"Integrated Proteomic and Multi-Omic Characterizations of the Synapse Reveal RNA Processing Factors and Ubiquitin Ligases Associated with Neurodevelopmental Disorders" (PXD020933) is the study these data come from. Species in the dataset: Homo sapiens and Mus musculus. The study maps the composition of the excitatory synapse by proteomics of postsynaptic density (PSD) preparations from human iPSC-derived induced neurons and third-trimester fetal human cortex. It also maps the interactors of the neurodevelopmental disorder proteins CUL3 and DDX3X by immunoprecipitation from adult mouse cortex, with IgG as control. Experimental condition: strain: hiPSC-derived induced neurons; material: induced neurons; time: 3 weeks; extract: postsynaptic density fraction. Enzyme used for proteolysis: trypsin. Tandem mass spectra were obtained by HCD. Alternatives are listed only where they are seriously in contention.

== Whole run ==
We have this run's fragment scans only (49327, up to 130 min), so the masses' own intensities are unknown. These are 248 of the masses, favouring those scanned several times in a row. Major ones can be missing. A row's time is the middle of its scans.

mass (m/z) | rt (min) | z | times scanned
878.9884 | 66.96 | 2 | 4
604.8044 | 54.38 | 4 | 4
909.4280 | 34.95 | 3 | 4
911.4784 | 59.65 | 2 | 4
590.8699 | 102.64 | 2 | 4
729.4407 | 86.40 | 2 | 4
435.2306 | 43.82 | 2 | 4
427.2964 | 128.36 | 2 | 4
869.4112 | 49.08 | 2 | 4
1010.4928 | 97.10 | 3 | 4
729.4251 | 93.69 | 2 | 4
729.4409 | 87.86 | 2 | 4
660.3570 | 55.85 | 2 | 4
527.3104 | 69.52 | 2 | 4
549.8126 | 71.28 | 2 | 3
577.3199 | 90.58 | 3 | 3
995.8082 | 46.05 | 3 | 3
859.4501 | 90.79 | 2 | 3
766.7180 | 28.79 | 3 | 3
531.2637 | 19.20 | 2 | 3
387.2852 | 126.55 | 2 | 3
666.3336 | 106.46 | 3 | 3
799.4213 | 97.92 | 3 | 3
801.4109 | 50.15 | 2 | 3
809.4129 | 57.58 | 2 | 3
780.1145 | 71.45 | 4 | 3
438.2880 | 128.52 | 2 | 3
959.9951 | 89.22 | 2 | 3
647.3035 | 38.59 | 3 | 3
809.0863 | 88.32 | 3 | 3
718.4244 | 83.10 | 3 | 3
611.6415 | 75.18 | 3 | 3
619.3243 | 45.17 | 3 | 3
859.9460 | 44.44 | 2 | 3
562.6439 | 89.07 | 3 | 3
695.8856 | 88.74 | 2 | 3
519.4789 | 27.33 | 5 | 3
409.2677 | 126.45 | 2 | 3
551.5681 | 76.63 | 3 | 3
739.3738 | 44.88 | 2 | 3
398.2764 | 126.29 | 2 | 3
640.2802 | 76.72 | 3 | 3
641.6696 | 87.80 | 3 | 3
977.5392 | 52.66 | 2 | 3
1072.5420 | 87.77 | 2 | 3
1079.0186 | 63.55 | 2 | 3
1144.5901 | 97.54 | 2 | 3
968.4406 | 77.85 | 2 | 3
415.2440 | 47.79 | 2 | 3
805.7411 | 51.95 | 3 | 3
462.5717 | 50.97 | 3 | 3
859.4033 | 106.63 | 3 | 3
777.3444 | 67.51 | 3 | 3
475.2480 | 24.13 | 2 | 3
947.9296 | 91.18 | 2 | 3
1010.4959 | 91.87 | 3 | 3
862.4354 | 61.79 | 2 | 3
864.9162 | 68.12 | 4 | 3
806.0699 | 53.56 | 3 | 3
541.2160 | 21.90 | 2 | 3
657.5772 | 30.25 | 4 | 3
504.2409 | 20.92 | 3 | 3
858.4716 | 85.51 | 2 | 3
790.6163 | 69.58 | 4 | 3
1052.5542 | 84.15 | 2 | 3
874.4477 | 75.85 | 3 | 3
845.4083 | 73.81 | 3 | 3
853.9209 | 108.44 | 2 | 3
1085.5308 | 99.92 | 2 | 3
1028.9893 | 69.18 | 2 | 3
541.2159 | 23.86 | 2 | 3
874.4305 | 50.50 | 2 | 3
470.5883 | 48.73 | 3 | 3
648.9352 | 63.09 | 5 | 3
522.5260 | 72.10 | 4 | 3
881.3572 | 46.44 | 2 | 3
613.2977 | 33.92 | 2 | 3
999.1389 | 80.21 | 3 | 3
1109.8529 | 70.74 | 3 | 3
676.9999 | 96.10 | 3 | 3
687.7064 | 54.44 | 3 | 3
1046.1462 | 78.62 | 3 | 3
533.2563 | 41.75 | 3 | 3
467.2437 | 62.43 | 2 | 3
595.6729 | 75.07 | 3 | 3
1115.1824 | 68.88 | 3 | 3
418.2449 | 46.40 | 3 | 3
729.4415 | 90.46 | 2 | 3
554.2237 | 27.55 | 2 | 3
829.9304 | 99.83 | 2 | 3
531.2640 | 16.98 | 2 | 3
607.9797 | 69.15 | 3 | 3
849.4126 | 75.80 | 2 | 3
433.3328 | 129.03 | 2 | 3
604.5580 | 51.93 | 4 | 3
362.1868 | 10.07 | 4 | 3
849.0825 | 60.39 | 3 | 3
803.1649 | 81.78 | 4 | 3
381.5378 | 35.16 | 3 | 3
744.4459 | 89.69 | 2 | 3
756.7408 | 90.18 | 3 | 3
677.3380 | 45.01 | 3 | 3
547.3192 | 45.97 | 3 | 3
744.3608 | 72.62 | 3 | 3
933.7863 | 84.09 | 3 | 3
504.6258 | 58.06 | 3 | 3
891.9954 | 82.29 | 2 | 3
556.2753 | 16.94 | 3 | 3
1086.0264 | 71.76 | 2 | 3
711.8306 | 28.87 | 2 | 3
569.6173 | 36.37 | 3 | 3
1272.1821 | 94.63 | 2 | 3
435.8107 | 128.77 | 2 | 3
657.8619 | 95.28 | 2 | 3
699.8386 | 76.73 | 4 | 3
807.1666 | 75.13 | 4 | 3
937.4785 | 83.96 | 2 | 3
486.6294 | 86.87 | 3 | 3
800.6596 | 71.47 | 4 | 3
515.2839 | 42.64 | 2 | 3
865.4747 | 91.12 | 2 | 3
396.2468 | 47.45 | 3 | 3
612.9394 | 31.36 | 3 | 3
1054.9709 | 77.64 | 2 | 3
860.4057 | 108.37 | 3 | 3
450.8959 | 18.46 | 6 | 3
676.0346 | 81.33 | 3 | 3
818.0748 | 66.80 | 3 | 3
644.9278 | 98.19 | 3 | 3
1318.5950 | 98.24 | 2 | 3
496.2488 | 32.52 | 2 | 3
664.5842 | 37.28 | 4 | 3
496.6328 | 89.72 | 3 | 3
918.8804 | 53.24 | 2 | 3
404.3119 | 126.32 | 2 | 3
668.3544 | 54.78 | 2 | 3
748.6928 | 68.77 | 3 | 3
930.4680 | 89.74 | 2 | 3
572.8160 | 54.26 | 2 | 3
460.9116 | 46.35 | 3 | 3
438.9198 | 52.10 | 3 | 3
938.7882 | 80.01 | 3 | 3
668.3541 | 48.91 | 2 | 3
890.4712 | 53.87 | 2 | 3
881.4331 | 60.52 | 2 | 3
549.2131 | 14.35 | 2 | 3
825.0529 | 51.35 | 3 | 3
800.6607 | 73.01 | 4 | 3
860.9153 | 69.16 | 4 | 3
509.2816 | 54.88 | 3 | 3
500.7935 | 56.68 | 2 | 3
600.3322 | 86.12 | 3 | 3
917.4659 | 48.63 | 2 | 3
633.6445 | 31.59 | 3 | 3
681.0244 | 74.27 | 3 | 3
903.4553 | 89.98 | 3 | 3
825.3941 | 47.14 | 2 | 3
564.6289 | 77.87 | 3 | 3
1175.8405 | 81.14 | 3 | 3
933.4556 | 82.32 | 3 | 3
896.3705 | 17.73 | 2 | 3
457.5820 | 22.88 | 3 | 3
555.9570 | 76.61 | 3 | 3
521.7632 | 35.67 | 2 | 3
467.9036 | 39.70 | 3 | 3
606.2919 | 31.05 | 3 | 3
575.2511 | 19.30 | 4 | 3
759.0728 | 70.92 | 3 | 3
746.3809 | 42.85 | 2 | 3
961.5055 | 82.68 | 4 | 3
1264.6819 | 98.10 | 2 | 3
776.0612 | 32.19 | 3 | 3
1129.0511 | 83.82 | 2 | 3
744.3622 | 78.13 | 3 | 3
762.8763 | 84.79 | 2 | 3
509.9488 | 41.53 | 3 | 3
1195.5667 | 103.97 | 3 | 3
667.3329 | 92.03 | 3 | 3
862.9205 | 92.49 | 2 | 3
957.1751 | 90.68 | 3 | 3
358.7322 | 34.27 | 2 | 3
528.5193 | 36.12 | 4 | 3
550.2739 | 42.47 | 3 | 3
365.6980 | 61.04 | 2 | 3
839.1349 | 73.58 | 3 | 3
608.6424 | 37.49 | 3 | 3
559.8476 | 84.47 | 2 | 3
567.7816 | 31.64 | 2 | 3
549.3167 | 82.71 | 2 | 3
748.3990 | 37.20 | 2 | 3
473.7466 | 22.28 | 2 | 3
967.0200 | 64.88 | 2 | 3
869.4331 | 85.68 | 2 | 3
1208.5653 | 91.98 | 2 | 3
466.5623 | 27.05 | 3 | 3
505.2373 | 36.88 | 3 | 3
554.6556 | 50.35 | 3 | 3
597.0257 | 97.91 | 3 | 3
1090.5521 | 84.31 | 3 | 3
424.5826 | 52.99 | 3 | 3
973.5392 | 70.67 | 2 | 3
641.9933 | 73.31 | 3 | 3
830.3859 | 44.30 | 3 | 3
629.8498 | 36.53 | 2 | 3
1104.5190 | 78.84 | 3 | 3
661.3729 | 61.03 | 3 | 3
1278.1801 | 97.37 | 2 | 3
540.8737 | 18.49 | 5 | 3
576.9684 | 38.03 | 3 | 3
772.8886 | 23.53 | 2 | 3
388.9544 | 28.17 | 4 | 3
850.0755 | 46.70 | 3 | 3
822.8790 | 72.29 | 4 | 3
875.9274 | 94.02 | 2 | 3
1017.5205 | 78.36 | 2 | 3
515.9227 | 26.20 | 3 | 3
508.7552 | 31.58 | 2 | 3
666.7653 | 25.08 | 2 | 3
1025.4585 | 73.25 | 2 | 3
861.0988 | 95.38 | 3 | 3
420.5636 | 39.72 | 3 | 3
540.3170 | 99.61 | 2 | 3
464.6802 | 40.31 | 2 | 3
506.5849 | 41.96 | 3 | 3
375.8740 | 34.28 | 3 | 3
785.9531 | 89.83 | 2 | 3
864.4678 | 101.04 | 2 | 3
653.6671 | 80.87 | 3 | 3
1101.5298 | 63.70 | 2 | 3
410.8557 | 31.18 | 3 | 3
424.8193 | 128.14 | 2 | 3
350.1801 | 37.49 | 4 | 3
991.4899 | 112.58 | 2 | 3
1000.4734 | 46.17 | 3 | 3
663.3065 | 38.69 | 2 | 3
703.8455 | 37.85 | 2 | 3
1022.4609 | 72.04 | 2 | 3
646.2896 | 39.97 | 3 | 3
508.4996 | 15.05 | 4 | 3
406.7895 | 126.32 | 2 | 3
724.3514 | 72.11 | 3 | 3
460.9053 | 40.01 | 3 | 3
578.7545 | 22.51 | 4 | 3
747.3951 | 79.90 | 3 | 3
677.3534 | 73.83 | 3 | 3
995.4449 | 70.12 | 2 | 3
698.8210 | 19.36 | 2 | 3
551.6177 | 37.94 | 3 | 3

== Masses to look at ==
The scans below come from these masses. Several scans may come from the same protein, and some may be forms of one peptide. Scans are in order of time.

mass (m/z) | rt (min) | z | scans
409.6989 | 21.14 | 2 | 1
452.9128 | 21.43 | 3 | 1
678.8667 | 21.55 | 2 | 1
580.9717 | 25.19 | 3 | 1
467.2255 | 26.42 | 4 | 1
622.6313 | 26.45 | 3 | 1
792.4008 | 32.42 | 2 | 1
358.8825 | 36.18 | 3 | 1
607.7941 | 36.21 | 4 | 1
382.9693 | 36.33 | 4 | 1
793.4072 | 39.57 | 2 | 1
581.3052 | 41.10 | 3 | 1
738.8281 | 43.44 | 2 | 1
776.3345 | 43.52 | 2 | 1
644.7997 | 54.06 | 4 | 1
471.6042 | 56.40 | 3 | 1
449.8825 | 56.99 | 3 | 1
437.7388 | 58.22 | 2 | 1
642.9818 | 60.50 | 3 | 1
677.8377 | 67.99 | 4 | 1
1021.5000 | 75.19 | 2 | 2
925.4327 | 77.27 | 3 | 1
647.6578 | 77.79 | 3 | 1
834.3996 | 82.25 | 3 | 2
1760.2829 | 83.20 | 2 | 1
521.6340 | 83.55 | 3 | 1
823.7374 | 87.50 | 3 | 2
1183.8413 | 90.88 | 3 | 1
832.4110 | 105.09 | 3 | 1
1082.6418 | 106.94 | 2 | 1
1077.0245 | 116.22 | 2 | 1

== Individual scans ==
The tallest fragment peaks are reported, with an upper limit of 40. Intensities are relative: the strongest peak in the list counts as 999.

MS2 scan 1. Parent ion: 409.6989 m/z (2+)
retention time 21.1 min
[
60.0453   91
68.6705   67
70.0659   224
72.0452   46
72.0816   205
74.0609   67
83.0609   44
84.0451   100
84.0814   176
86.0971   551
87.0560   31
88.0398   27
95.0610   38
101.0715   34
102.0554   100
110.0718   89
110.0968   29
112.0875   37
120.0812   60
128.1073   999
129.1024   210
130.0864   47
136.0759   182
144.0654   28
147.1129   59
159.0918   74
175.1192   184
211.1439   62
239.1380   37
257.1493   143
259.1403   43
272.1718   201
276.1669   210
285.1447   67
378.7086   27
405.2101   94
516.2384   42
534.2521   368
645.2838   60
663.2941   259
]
Fragment ions:
147.11	y1+
405.21	y4+
534.25	y5+
663.29	y6+
285.14	b2+
129.10	y1-H2O+
130.09	y1-NH3+
516.24	y5-H2O+
645.28	y6-H2O+
128.11	a1+
257.15	a2+
60.05	immonium S
84.05	immonium E-H2O
84.08	immonium K-NH3
86.10	immonium L/I
87.06	immonium N
102.06	immonium E
Best match: [Acetyl]-IEESGNK, confident, 99%

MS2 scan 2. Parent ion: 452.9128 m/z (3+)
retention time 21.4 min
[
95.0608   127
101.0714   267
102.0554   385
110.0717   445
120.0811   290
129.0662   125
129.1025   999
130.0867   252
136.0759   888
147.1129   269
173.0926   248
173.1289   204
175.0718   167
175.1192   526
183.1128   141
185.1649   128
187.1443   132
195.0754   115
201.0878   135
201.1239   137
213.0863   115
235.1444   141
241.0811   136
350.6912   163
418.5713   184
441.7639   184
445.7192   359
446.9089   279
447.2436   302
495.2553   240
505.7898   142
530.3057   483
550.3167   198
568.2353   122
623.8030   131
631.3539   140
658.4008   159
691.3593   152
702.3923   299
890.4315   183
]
Fragment ions:
175.12	y1+
530.31	y4+
658.40	y5+
550.32	y9++
441.76	y7-NH3++
505.79	y8-H2O++
241.08	b2-NH3+
568.24	b5-H2O+
101.07	a1+
446.91	precursor-H2O+++
447.24	precursor-NH3+++
102.06	immonium E
Best match: QEAEQLKNQIR, fairly confident, 90%

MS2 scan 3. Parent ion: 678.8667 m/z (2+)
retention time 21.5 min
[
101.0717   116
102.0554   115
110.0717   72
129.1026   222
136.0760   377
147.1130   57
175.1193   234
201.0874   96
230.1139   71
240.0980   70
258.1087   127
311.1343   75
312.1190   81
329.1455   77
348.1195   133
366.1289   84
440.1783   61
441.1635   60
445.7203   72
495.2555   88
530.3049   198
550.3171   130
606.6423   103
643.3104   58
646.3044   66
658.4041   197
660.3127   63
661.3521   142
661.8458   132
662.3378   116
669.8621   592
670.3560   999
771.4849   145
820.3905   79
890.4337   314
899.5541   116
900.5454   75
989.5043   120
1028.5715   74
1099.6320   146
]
Same neutral mass as scan 2, at another charge and at about the same time. Recurring here: scan 2's y1+, y4+, y5+ and y9++.
Fragment ions:
175.12	y1+
530.30	y4+
658.40	y5+
771.48	y6+
899.55	y7+
1028.57	y8+
1099.63	y9+
550.32	y9++
258.11	b2+
329.15	b3+
240.10	b2-H2O+
311.13	b3-H2O+
312.12	b3-NH3+
440.18	b4-H2O+
441.16	b4-NH3+
101.07	a1+
230.11	a2+
669.86	precursor-H2O++
670.36	precursor-NH3++
201.09	internal EA
102.06	immonium E
Best match: QEAEQLKNQIR, confident, 99%

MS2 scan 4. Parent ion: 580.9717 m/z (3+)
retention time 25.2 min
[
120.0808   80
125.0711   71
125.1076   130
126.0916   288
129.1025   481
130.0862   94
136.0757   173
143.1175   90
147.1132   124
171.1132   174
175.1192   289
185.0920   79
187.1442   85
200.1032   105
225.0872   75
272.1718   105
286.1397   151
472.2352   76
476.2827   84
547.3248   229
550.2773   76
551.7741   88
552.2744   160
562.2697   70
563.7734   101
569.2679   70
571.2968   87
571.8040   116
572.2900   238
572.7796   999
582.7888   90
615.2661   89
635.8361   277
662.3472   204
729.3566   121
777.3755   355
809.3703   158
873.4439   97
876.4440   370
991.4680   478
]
Fragment ions:
175.12	y1+
571.80	y12++
635.84	y14++
Best match: AGGGGGLGAGSPALSGGQGRR isolated at M+1, tentative, 60% or other, tentative, 40%

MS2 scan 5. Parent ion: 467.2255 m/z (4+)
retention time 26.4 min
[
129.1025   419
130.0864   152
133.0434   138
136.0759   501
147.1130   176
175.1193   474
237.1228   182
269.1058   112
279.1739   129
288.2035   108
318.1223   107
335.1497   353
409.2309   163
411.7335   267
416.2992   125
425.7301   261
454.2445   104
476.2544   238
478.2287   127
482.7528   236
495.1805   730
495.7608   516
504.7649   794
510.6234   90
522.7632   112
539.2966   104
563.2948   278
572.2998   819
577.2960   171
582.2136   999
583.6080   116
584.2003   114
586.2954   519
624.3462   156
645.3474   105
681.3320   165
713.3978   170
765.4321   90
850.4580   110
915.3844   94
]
Fragment ions:
175.12	y1+
335.15	y2+
495.18	y3+
582.21	y4+
915.38	y7+
713.40	b7+
850.46	b8+
425.73	b8++
476.25	b9++
504.76	b10++
586.30	b11++
318.12	y2-NH3+
454.24	b4-H2O+
495.76	b10-H2O++
577.30	b11-H2O++
133.04	immonium C(cam)
136.08	immonium Y
Best match: VSRELAGHTGYLSC[Carbamidomethyl]C[Carbamidomethyl]R, confident, 99%

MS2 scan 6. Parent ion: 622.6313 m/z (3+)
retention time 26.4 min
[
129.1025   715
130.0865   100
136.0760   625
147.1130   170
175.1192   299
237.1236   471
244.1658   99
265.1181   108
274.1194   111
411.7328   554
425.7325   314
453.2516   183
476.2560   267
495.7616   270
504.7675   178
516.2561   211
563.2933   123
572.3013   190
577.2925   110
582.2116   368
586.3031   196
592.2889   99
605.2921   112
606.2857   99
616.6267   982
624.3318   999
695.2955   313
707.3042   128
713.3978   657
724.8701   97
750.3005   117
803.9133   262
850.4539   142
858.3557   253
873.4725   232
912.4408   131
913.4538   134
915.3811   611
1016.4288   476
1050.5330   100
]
Same neutral mass as scan 5, at another charge and at about the same time. Shared peaks include scan 5's b8+, b8++, b9++, b10++, b11++, y1+, y4+ and y7+.
Fragment ions:
175.12	y1+
582.21	y4+
695.30	y5+
858.36	y6+
915.38	y7+
1016.43	y8+
713.40	b7+
850.45	b8+
425.73	b8++
476.26	b9++
504.77	b10++
586.30	b11++
495.76	b10-H2O++
577.29	b11-H2O++
616.63	precursor-H2O+++
136.08	immonium Y
Best match: VSRELAGHTGYLSC[Carbamidomethyl]C[Carbamidomethyl]R, fairly confident, 90%

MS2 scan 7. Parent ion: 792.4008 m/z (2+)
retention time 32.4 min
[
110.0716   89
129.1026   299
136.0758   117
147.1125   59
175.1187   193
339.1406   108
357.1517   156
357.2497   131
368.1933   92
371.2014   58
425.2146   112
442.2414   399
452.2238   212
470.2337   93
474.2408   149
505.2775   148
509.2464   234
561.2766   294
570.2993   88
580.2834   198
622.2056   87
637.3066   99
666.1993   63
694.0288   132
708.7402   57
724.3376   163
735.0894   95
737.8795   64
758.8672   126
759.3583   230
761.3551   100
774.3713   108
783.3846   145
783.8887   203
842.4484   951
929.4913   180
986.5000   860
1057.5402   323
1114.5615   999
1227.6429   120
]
Fragment ions:
175.12	y1+
474.24	y5+
561.28	y6+
842.45	y9+
986.50	y11+
1057.54	y12+
1114.56	y13+
1227.64	y14+
357.15	b6+
470.23	b7+
339.14	b6-H2O+
452.22	b7-H2O+
509.25	b8-H2O+
580.28	b9-H2O+
637.31	b10-H2O+
724.34	b11-H2O+
442.24	a7+
783.38	precursor-H2O++
783.89	precursor-NH3++
Best match: AGGGGGLGAGSPALSGGQGR, fairly confident, 90%

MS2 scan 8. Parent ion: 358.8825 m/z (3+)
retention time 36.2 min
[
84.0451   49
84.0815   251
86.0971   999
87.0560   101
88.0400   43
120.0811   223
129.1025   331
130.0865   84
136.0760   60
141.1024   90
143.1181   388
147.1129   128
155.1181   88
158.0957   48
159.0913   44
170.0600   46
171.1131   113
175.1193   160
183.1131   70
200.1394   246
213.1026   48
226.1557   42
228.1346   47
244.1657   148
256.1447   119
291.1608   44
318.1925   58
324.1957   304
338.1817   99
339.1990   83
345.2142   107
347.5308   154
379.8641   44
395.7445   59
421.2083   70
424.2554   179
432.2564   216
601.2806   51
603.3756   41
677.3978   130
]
Fragment ions:
147.11	y1+
244.17	y2+
345.21	y3+
677.40	y6+
339.20	y6++
395.74	y7++
424.26	y8++
228.13	b2+
129.10	y1-H2O+
130.09	y1-NH3+
226.16	y2-H2O+
87.06	a1+
200.14	a2+
143.12	internal IG-CO
171.11	internal IG
84.08	immonium K-NH3
86.10	immonium L/I
120.08	immonium F
Best match: NIGLGFKTPK, confident, 99%

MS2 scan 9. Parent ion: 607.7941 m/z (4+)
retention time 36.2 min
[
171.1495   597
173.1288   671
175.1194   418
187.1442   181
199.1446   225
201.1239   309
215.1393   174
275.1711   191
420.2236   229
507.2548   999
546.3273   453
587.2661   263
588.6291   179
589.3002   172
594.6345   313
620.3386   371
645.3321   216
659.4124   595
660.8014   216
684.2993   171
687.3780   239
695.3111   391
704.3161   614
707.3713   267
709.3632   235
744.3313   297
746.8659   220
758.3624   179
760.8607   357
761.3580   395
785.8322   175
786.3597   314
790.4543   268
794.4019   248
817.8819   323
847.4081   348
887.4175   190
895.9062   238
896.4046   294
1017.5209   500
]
Fragment ions:
175.12	y1+
420.22	y4+
507.25	y5+
620.34	y6+
707.37	y7+
794.40	y8+
587.27	b11++
660.80	b12++
704.32	b13++
760.86	b14++
817.88	b15++
695.31	b13-H2O++
895.91	b17-H2O++
896.40	b17-NH3++
173.13	internal SL-CO
201.12	internal SL
761.36	b14++ iso1
Best match: RGVSGDRDENSFSLNSSISSSAR, fairly confident, 90%

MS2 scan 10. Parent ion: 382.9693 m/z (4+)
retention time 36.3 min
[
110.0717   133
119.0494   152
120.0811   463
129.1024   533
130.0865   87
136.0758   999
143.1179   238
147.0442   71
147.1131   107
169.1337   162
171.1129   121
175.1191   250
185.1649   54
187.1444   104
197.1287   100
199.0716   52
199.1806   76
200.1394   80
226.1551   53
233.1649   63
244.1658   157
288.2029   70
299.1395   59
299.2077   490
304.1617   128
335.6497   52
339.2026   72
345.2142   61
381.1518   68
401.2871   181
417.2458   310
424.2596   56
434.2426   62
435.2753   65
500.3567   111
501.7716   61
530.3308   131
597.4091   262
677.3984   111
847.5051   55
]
Against scan 8, this peptide measures about 454.22 Da heavier. Recurring here: scan 8's y1+, y2+, y3+, y6+, y6++ and y8++.
Fragment ions:
147.11	y1+
244.17	y2+
345.21	y3+
677.40	y6+
339.20	y6++
847.51	y8+
424.26	y8++
129.10	y1-H2O+
130.09	y1-NH3+
226.16	y2-H2O+
299.14	a2+
434.24	internal GFKT
120.08	immonium F
136.08	immonium Y
Best match: YYKNIGLGFKTPK, fairly confident, 90%

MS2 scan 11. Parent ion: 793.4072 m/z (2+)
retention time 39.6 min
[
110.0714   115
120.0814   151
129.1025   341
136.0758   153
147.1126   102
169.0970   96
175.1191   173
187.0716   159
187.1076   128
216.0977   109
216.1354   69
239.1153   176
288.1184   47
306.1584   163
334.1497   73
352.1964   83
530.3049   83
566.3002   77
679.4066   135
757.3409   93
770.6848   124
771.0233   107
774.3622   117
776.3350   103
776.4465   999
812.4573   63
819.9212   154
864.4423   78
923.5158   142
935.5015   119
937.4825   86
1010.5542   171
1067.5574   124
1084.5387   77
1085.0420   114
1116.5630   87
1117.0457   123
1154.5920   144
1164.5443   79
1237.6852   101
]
Fragment ions:
175.12	y1+
776.45	y8+
923.52	y9+
1010.55	y10+
1067.56	y11+
1154.59	y12+
187.11	b2+
169.10	b2-H2O+
216.10	internal ASG
120.08	immonium F
Best match: SVSSASGSFPPPPAAAR, fairly confident, 90%

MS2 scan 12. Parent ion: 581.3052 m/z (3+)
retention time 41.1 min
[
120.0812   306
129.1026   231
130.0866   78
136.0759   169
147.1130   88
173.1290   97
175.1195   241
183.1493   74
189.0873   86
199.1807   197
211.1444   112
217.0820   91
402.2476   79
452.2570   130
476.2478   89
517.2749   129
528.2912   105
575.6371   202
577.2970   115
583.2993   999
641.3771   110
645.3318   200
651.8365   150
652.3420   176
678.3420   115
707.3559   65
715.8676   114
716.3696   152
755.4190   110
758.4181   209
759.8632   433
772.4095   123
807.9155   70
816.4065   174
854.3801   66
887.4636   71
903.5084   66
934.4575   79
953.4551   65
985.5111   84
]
Fragment ions: no assignments
Best match: no confident match

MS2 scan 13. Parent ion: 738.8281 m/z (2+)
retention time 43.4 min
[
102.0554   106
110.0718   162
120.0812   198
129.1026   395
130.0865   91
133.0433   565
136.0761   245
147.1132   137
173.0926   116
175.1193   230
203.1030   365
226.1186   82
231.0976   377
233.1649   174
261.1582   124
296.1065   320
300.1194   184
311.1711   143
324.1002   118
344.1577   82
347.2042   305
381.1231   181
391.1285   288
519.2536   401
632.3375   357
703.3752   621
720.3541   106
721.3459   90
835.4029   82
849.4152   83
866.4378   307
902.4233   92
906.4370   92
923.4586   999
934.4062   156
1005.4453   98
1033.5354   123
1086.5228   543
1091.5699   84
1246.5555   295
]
Fragment ions:
175.12	y1+
347.20	y3+
519.25	y5+
632.34	y6+
703.38	y7+
866.44	y8+
923.46	y9+
1086.52	y10+
1246.56	y11+
231.10	b2+
391.13	b3+
849.42	y8-NH3+
906.44	y9-NH3+
203.10	a2+
173.09	internal AT
296.11	internal C[Carbamidomethyl]Y-CO
324.10	internal C[Carbamidomethyl]Y
381.12	internal C[Carbamidomethyl]YG
102.06	immonium E
133.04	immonium C(cam)
136.08	immonium Y
Best match: TEC[Carbamidomethyl]YGYALGDATR, confident, 99%

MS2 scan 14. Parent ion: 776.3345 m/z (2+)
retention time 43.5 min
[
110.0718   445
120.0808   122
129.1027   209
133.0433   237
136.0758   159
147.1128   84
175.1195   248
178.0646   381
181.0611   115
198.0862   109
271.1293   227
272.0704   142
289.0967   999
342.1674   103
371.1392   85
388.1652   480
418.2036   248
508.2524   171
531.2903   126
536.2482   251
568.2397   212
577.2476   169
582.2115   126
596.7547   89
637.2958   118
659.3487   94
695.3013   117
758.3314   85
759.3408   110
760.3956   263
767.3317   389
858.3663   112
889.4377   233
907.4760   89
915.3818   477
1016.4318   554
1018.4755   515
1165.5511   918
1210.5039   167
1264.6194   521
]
Compared with scan 6, the neutral mass is about 314.22 Da lighter. Shared peaks include scan 6's y1+, y4+, y5+, y6+, y7+ and y8+. Shifted by that mass: that scan's b8+ to 536.25 (b5+ here).
Fragment ions:
175.12	y1+
582.21	y4+
695.30	y5+
858.37	y6+
915.38	y7+
1016.43	y8+
577.25	y9++
1210.50	y10+
271.13	b2+
342.17	b3+
536.25	b5+
637.30	b6+
568.24	y9-H2O++
596.75	y10-H2O++
508.25	a5+
767.33	precursor-H2O++
110.07	immonium H
133.04	immonium C(cam)
136.08	immonium Y
Best match: [Formyl]-ELAGHTGYLSC[Carbamidomethyl]C[Carbamidomethyl]R, leaning, 80% or other, doubtful, 20%

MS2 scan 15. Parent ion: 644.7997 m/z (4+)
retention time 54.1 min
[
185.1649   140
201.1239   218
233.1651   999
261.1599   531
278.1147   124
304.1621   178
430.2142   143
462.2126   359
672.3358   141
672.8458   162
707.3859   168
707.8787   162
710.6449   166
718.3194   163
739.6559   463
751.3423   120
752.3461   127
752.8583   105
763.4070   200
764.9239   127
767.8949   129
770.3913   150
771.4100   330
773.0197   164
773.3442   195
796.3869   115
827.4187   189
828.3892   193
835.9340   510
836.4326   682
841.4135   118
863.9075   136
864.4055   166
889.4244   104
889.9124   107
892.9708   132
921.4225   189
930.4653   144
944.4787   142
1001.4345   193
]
Fragment ions:
462.21	y7++
828.39	y13++
863.91	y14++
1001.43	y16++
710.64	y18+++
739.66	y19+++
261.16	b2+
921.42	b9+
430.21	y7-CH4SO++
796.39	y13-CH4SO++
233.17	a2+
864.41	y14++ iso1
Best match: LFVSGAC[Carbamidomethyl]DASAKLW[Dioxidation]DVREGM[Oxidation]C[Carbamidomethyl]R, doubtful, 35% or other, leaning, 65%

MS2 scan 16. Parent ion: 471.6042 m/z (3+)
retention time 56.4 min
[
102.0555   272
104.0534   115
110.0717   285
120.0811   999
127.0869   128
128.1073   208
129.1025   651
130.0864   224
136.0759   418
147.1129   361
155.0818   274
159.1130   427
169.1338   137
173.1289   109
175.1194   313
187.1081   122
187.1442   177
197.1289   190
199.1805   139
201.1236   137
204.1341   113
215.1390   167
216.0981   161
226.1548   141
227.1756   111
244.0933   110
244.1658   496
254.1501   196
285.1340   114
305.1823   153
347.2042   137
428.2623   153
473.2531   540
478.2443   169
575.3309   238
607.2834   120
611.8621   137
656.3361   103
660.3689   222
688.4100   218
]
Fragment ions:
147.11	y1+
204.13	y2+
159.11	y3++
227.18	b2+
129.10	y1-H2O+
130.09	y1-NH3+
187.11	y2-NH3+
199.18	a2+
102.06	immonium E
Best match: LLGLNELDDLLGK, fairly confident, 90%
Likely also present: DGVREVFEMATR, 3+, precursor 470.57. Ions: y1+ 175.12, y3+ 347.20, y4+ 478.24, y5+ 607.28, b6+ 656.34

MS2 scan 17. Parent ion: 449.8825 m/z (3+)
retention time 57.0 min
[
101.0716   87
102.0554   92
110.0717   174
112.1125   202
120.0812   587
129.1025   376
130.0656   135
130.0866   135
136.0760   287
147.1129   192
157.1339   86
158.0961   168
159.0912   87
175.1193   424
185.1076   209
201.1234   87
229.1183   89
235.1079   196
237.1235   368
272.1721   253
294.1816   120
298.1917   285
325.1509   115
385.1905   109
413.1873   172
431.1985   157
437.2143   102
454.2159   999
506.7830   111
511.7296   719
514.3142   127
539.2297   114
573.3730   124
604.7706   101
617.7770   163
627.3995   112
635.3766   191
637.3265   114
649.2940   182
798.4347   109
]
Fragment ions:
175.12	y1+
454.22	y7++
511.73	y8++
604.77	y9++
112.11	a1+
298.19	a2+
102.06	immonium E
159.09	immonium W
Best match: [Delta:H(2)C(2)]-LWDVREGMC[Carbamidomethyl]R, doubtful, 35% or other, leaning, 65%

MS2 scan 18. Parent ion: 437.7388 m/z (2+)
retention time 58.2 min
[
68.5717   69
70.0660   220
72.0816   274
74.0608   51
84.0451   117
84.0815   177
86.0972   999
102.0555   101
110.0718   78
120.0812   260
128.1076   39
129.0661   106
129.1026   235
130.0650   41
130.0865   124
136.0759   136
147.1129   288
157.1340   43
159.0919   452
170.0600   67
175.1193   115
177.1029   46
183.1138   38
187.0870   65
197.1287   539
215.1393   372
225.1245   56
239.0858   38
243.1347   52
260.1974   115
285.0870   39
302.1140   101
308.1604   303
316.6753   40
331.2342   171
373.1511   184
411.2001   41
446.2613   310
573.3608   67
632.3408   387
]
Fragment ions:
147.11	y1+
260.20	y2+
331.23	y3+
446.26	y4+
632.34	y5+
316.68	y5++
243.13	b2+
129.10	y1-H2O+
130.09	y1-NH3+
308.16	y5-NH3++
225.12	b2-H2O+
411.20	b3-H2O+
102.06	a1+
215.14	a2+
302.11	internal WD
373.15	internal WDA
84.05	immonium E-H2O
84.08	immonium K-NH3
86.10	immonium L/I
159.09	immonium W
Best match: EIWDALK, confident, 99%

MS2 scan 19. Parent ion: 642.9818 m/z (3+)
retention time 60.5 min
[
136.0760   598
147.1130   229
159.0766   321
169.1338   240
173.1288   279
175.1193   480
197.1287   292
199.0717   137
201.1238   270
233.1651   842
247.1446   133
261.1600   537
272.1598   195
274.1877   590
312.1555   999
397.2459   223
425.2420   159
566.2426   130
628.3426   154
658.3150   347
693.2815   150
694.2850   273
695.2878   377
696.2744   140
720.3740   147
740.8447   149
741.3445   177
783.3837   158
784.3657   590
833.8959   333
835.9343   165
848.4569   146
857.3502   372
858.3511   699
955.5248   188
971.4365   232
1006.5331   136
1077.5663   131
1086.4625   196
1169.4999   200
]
Fragment ions:
175.12	y1+
274.19	y2+
720.37	y5+
848.46	y6+
1006.53	y8+
1077.57	y9+
740.84	y13++
784.37	y14++
833.90	y15++
261.16	b2+
233.17	a2+
741.34	y13++ iso1
Best match: LFVSGAC[Carbamidomethyl]DASAKLW[Dioxidation]DVR, fairly confident, 85% or other, doubtful, 15%

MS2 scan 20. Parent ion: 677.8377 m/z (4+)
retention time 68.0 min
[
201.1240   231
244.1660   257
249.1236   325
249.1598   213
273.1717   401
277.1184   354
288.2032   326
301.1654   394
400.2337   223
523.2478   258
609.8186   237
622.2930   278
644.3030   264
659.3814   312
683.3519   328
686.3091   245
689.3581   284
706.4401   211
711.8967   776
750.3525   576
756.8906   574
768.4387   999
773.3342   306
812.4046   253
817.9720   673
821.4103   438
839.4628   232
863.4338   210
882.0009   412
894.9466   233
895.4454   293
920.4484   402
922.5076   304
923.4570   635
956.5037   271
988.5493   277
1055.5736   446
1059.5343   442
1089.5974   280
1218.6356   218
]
Fragment ions:
988.55	y9+
1089.60	y10+
1218.64	y11+
609.82	y11++
683.35	y12++
756.89	y13++
821.41	y14++
894.95	y15++
923.46	y16++
622.29	b6+
750.35	b7+
863.43	b8+
920.45	b9+
812.40	y14-H2O++
895.45	y15++ iso1
Best match: GQHLGEQLGFEFFETSAKDNINVK, fairly confident, 90%

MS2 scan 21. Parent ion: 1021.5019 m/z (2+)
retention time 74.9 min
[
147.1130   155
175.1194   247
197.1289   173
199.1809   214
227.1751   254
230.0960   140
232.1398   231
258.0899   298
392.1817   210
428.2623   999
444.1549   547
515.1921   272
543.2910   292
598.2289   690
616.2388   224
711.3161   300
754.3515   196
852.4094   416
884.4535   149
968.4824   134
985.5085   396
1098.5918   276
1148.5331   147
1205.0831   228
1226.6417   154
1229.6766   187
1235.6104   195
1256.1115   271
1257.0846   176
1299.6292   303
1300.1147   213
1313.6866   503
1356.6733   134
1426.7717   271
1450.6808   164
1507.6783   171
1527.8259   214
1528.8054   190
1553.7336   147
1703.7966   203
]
Fragment ions:
175.12	y1+
232.14	y2+
428.26	y4+
543.29	y5+
884.45	y8+
985.51	y9+
1098.59	y10+
1226.64	y11+
1313.69	y12+
1426.77	y13+
1527.83	y14+
258.09	b2+
444.15	b4+
515.19	b5+
616.24	b6+
968.48	y9-NH3+
598.23	b6-H2O+
711.32	b7-H2O+
230.10	a2+
197.13	internal PV
Best match: [Delta:H(2)C(2)]-AC[Carbamidomethyl]ADATLSQITNNIDPVGR, fairly confident, 85% or other, doubtful, 15%

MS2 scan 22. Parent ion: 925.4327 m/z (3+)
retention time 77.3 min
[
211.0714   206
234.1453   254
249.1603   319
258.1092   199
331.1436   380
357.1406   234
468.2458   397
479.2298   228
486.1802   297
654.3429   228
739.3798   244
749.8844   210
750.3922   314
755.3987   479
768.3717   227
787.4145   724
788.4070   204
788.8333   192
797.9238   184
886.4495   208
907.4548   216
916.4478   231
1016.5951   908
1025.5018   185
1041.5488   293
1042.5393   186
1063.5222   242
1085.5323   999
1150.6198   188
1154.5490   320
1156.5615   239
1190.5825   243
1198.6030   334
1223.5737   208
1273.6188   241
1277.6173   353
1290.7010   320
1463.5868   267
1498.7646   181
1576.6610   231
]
Fragment ions:
234.15	y2+
468.25	y4+
654.34	y6+
755.40	y7+
1085.53	y10+
1198.60	y11+
1273.62	y22++
357.14	b3+
486.18	b4+
1463.59	b12+
1576.66	b13+
788.83	b13++
211.07	b2-H2O+
331.14	internal IC[Carbamidomethyl]G
Best match: [Acetyl]-ADQELM[Oxidation]TYSHDNIIC[Carbamidomethyl]GITSVSFSK, doubtful, 30% or other, leaning, 70%

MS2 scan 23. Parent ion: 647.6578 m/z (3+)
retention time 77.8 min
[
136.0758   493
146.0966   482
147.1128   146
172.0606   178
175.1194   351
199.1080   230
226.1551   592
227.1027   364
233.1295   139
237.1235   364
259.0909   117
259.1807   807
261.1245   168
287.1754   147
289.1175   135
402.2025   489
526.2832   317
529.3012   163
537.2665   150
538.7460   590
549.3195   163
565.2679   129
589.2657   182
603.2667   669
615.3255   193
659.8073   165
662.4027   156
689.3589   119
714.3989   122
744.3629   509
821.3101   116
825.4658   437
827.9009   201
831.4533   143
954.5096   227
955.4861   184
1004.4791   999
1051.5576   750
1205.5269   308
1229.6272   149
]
Fragment ions:
175.12	y1+
744.36	y7+
1004.48	y9+
1229.63	y11+
827.90	y14++
287.18	b2+
402.20	b3+
565.27	b4+
259.18	a2+
136.08	immonium Y
Best match: [Delta:H(2)C(2)]-LFDYFPKPYPNSEAAR, doubtful, 35% or other, leaning, 65%

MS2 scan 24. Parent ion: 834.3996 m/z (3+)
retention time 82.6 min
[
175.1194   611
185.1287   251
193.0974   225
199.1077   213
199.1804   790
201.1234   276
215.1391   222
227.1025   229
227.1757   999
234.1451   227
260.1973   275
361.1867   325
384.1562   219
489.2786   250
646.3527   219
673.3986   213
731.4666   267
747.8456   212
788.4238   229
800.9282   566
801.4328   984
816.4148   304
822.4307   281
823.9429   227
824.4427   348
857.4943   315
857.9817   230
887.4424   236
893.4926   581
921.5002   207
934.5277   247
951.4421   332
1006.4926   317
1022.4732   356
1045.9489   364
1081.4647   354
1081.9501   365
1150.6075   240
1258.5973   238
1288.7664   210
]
Fragment ions:
175.12	y1+
361.19	y3+
489.28	y4+
673.40	y6+
788.42	y7+
1006.49	y8+
1045.95	y17++
1081.46	y18++
227.18	b2+
199.18	a2+
Best match: LLLAGYDDFNC[Carbamidomethyl]NVW[Dioxidation]DALKADR, tentative, 40% or other, tentative, 60%

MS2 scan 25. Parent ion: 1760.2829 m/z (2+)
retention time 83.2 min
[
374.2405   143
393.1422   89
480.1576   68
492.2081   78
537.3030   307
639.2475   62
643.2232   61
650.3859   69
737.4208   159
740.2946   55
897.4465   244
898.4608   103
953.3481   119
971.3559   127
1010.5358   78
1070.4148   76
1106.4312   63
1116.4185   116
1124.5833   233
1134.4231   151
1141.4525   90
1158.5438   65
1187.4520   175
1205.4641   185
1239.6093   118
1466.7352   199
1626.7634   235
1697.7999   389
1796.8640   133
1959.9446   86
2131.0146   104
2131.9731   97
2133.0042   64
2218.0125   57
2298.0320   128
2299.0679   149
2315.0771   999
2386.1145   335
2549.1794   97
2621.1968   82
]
Fragment ions:
374.24	y3+
537.30	y4+
650.39	y5+
737.42	y6+
897.45	y7+
1010.54	y8+
1124.58	y9+
1239.61	y10+
1466.74	y13+
1626.76	y14+
1697.80	y15+
1796.86	y16+
1959.94	y17+
2131.01	y19+
2218.01	y20+
2315.08	y21+
2386.11	y22+
2549.18	y23+
393.14	b3+
492.21	b4+
639.25	b5+
740.29	b6+
971.36	b8+
1134.42	b9+
1205.46	b10+
2298.03	y21-NH3+
953.35	b8-H2O+
1116.42	b9-H2O+
1187.45	b10-H2O+
1106.43	a9+
480.16	internal M[Oxidation]TC[Carbamidomethyl]A
Best match: SSW[Dioxidation]VM[Oxidation]TC[Carbamidomethyl]AYAPSGNYVAC[Carbamidomethyl]GGLDNIC[Carbamidomethyl]SIYNLK, fairly confident, 85% or other, doubtful, 15%

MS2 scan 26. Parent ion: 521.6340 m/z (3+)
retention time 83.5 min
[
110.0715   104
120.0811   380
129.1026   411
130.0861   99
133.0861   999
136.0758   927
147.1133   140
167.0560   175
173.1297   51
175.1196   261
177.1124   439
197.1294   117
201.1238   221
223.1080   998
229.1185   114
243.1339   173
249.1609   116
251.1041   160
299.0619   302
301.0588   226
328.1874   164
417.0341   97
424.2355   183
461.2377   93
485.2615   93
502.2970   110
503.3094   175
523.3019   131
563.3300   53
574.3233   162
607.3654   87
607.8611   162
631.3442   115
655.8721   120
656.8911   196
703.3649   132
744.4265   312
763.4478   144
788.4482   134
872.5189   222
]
Fragment ions:
175.12	y1+
502.30	y4+
631.34	y5+
744.43	y6+
872.52	y7+
607.37	y10++
656.89	y11++
251.10	b2+
223.11	a2+
328.19	internal VDL
136.08	immonium Y
Best match: SYVDLLKLEDVLR, confident, 99%

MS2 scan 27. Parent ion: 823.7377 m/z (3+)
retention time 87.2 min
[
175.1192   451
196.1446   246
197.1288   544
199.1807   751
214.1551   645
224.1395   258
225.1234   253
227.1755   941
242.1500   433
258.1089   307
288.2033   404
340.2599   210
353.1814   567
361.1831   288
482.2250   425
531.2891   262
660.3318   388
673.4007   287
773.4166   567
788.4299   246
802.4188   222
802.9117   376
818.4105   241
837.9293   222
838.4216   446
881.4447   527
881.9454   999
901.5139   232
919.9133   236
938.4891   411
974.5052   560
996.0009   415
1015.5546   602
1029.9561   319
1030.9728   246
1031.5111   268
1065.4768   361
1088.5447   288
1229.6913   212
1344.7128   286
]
Fragment ions:
175.12	y1+
361.18	y3+
673.40	y6+
788.43	y7+
974.51	y8+
919.91	y15++
1029.96	y17++
1065.48	y18++
227.18	b2+
340.26	b3+
199.18	a2+
Best match: LLLAGYDDFNC[Carbamidomethyl]NVWDALKADR, fairly confident, 90%
Likely also present: QLQELEDKQNADISAMQDTINKLENELR, 4+, precursor 822.42. Ions: b2+ 242.15, y2+ 288.20, y4+ 531.29, y5+ 660.33, y6+ 773.42, y7+ 901.51, y8+ 1015.55, y10+ 1229.69, y11+ 1344.71

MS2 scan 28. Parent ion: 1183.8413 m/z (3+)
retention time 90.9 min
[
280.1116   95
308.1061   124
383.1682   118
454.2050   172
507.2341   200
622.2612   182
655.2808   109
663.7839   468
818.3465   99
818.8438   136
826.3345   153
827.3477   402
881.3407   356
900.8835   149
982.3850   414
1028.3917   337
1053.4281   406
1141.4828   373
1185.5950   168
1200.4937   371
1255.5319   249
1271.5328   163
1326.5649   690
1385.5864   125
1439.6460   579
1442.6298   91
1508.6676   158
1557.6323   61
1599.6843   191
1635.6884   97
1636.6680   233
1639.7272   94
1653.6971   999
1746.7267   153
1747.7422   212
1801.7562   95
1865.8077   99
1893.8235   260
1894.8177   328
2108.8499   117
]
Fragment ions:
507.23	y4+
622.26	y5+
881.34	y8+
982.39	y9+
1053.43	y10+
1200.49	y11+
1271.53	y12+
1385.59	y13+
1653.70	y16+
827.35	y16++
900.88	y17++
1635.69	y16-H2O+
1636.67	y16-NH3+
818.35	y16-H2O++
818.84	y16-NH3++
655.28	b6-NH3+
1326.56	b24-NH3++
1599.68	b30-NH3++
280.11	internal C[Carbamidomethyl]F-CO
308.11	internal C[Carbamidomethyl]F
383.17	internal PNGN
454.21	internal PNGNA
Best match: QTFTGHES[Formyl]DINAIC[Carbamidomethyl]FFPNGNAFATGSDDATC[Carbamidomethyl]R, doubtful, 25% or other, leaning, 75%

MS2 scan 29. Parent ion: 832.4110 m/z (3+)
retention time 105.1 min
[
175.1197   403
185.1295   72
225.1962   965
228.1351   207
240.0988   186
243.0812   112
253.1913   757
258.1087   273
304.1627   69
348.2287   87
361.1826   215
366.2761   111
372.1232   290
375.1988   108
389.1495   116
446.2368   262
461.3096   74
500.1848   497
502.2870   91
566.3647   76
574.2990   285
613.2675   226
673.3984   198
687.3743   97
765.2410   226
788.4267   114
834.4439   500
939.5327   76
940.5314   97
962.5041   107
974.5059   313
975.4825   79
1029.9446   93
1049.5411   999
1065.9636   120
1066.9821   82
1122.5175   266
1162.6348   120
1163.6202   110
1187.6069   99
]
Fragment ions:
175.12	y1+
361.18	y3+
673.40	y6+
788.43	y7+
974.51	y8+
1187.61	y10+
1029.94	y17++
253.19	b2+
366.28	b3+
225.20	a2+
Best match: [Delta:H(2)C(2)]-LLLAGYDDFNC[Carbamidomethyl]NVWDALKADR, doubtful, 35% or other, leaning, 65%

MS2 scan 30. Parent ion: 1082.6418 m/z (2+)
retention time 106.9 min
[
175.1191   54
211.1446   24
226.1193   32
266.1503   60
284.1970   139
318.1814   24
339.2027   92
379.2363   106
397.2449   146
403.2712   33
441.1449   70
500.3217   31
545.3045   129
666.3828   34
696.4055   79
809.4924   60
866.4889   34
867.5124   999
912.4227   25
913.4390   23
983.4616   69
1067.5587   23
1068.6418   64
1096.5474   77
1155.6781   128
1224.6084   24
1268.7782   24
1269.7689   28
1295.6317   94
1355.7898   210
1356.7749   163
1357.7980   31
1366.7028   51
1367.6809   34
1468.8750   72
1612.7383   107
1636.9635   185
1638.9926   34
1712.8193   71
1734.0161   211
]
Fragment ions:
175.12	y1+
545.30	y5+
1068.64	y10+
1155.68	y11+
1355.79	y13+
1468.88	y14+
1636.96	y16+
1734.02	y17+
867.51	y17++
284.20	b3+
696.41	b7+
809.49	b8+
211.14	internal IP
266.15	internal PPA
318.18	internal GIF
379.24	internal PPAI
Best match: IGIFPPAISISSIPLLPSSVR, confident, 99%

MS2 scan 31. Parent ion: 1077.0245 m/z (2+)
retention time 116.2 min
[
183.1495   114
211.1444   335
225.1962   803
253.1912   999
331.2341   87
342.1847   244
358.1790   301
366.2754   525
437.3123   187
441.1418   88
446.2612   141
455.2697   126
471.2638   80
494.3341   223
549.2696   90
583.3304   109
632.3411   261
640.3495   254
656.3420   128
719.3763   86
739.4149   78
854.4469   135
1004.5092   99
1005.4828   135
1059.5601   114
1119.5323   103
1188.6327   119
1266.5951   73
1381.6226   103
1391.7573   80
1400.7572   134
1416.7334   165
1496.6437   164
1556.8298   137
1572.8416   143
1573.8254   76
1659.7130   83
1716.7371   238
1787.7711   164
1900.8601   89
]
Fragment ions:
331.23	y3+
446.26	y4+
632.34	y5+
1005.48	y8+
1119.53	y9+
1266.60	y10+
1381.62	y11+
1496.64	y12+
1659.71	y13+
1716.74	y14+
1787.77	y15+
1900.86	y16+
253.19	b2+
366.28	b3+
437.31	b4+
494.33	b5+
225.20	a2+
Best match: [Delta:H(2)C(2)]-LLLAGYDDFNC[Carbamidomethyl]NVWDALK, fairly confident, 85% or other, doubtful, 15%

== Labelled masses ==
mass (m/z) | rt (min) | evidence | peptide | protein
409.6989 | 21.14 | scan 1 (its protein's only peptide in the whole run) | [Acetyl]-IEESGNK | ITPRID2 (or a close relative) (rests on one peptide)
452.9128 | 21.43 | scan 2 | QEAEQLKNQIR | GNB1
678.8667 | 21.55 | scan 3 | QEAEQLKNQIR | GNB1
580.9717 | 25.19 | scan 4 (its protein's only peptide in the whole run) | AGGGGGLGAGSPALSGGQGRR isolated at M+1 (uncertain) | RAB12, if the peptide is right (rests on one peptide)
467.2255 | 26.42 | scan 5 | VSRELAGHTGYLSC[Carbamidomethyl]C[Carbamidomethyl]R | GNB1
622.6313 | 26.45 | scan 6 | VSRELAGHTGYLSC[Carbamidomethyl]C[Carbamidomethyl]R | GNB1
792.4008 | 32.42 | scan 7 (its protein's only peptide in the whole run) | AGGGGGLGAGSPALSGGQGR | RAB12 (rests on one peptide)
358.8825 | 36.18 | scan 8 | NIGLGFKTPK | RPS11
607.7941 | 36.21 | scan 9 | RGVSGDRDENSFSLNSSISSSAR | MAP2
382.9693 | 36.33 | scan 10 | YYKNIGLGFKTPK | RPS11
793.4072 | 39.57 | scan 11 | SVSSASGSFPPPPAAAR | TMEM121B
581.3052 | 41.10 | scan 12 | unknown | -
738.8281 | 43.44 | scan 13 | TEC[Carbamidomethyl]YGYALGDATR | PPP5C
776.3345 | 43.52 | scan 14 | [Formyl]-ELAGHTGYLSC[Carbamidomethyl]C[Carbamidomethyl]R (uncertain) | GNB1, if the peptide is right
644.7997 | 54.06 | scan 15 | LFVSGAC[Carbamidomethyl]DASAKLW[Dioxidation]DVREGM[Oxidation]C[Carbamidomethyl]R (only a guess) | GNB1, if the peptide is right
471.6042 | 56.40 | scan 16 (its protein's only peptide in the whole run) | LLGLNELDDLLGK | PKP4 (rests on one peptide)
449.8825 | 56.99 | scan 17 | [Delta:H(2)C(2)]-LWDVREGMC[Carbamidomethyl]R (only a guess) | GNB1, if the peptide is right
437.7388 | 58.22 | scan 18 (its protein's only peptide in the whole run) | EIWDALK | UBTD1 (or a close relative) (rests on one peptide)
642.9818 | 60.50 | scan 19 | LFVSGAC[Carbamidomethyl]DASAKLW[Dioxidation]DVR | GNB1
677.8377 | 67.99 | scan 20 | GQHLGEQLGFEFFETSAKDNINVK | RAB3C
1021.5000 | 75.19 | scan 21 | [Delta:H(2)C(2)]-AC[Carbamidomethyl]ADATLSQITNNIDPVGR | GNB1
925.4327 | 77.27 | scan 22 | [Acetyl]-ADQELM[Oxidation]TYSHDNIIC[Carbamidomethyl]GITSVSFSK (only a guess) | GNB1, if the peptide is right
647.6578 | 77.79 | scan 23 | [Delta:H(2)C(2)]-LFDYFPKPYPNSEAAR (only a guess) | CYC1, if the peptide is right
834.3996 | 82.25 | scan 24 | LLLAGYDDFNC[Carbamidomethyl]NVW[Dioxidation]DALKADR (only a guess) | GNB1, if the peptide is right
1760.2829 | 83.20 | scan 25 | SSW[Dioxidation]VM[Oxidation]TC[Carbamidomethyl]AYAPSGNYVAC[Carbamidomethyl]GGLDNIC[Carbamidomethyl]SIYNLK | GNB1 (or a close relative)
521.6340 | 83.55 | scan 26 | SYVDLLKLEDVLR | NAA15
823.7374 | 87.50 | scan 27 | LLLAGYDDFNC[Carbamidomethyl]NVWDALKADR | GNB1
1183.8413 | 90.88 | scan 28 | QTFTGHES[Formyl]DINAIC[Carbamidomethyl]FFPNGNAFATGSDDATC[Carbamidomethyl]R (only a guess) | GNB1, if the peptide is right
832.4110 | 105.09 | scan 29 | [Delta:H(2)C(2)]-LLLAGYDDFNC[Carbamidomethyl]NVWDALKADR (only a guess) | GNB1, if the peptide is right
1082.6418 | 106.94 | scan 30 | IGIFPPAISISSIPLLPSSVR | PITPNC1
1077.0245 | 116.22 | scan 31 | [Delta:H(2)C(2)]-LLLAGYDDFNC[Carbamidomethyl]NVWDALK | GNB1

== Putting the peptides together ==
- Scans 2, 3, 5, 6, 19, 21, 25, 27 and 31: 7 peptides of Guanine nucleotide-binding protein G(I)/G(S)/G(T) subunit beta-1 (GNB1, P62873). These scans cover residues 9-19, 24-42, 97-127, 135-150, 198-214 and 284-304 of its 340 residues. 1 of the peptides could also come from a close relative. Scans 14, 15, 17, 22, 24, 28 and 29 may belong here too.
- Scans 8 and 10: 2 peptides of Small ribosomal subunit protein uS17 (RPS11, P62280). These scans cover residues 36-48 of its 158 residues.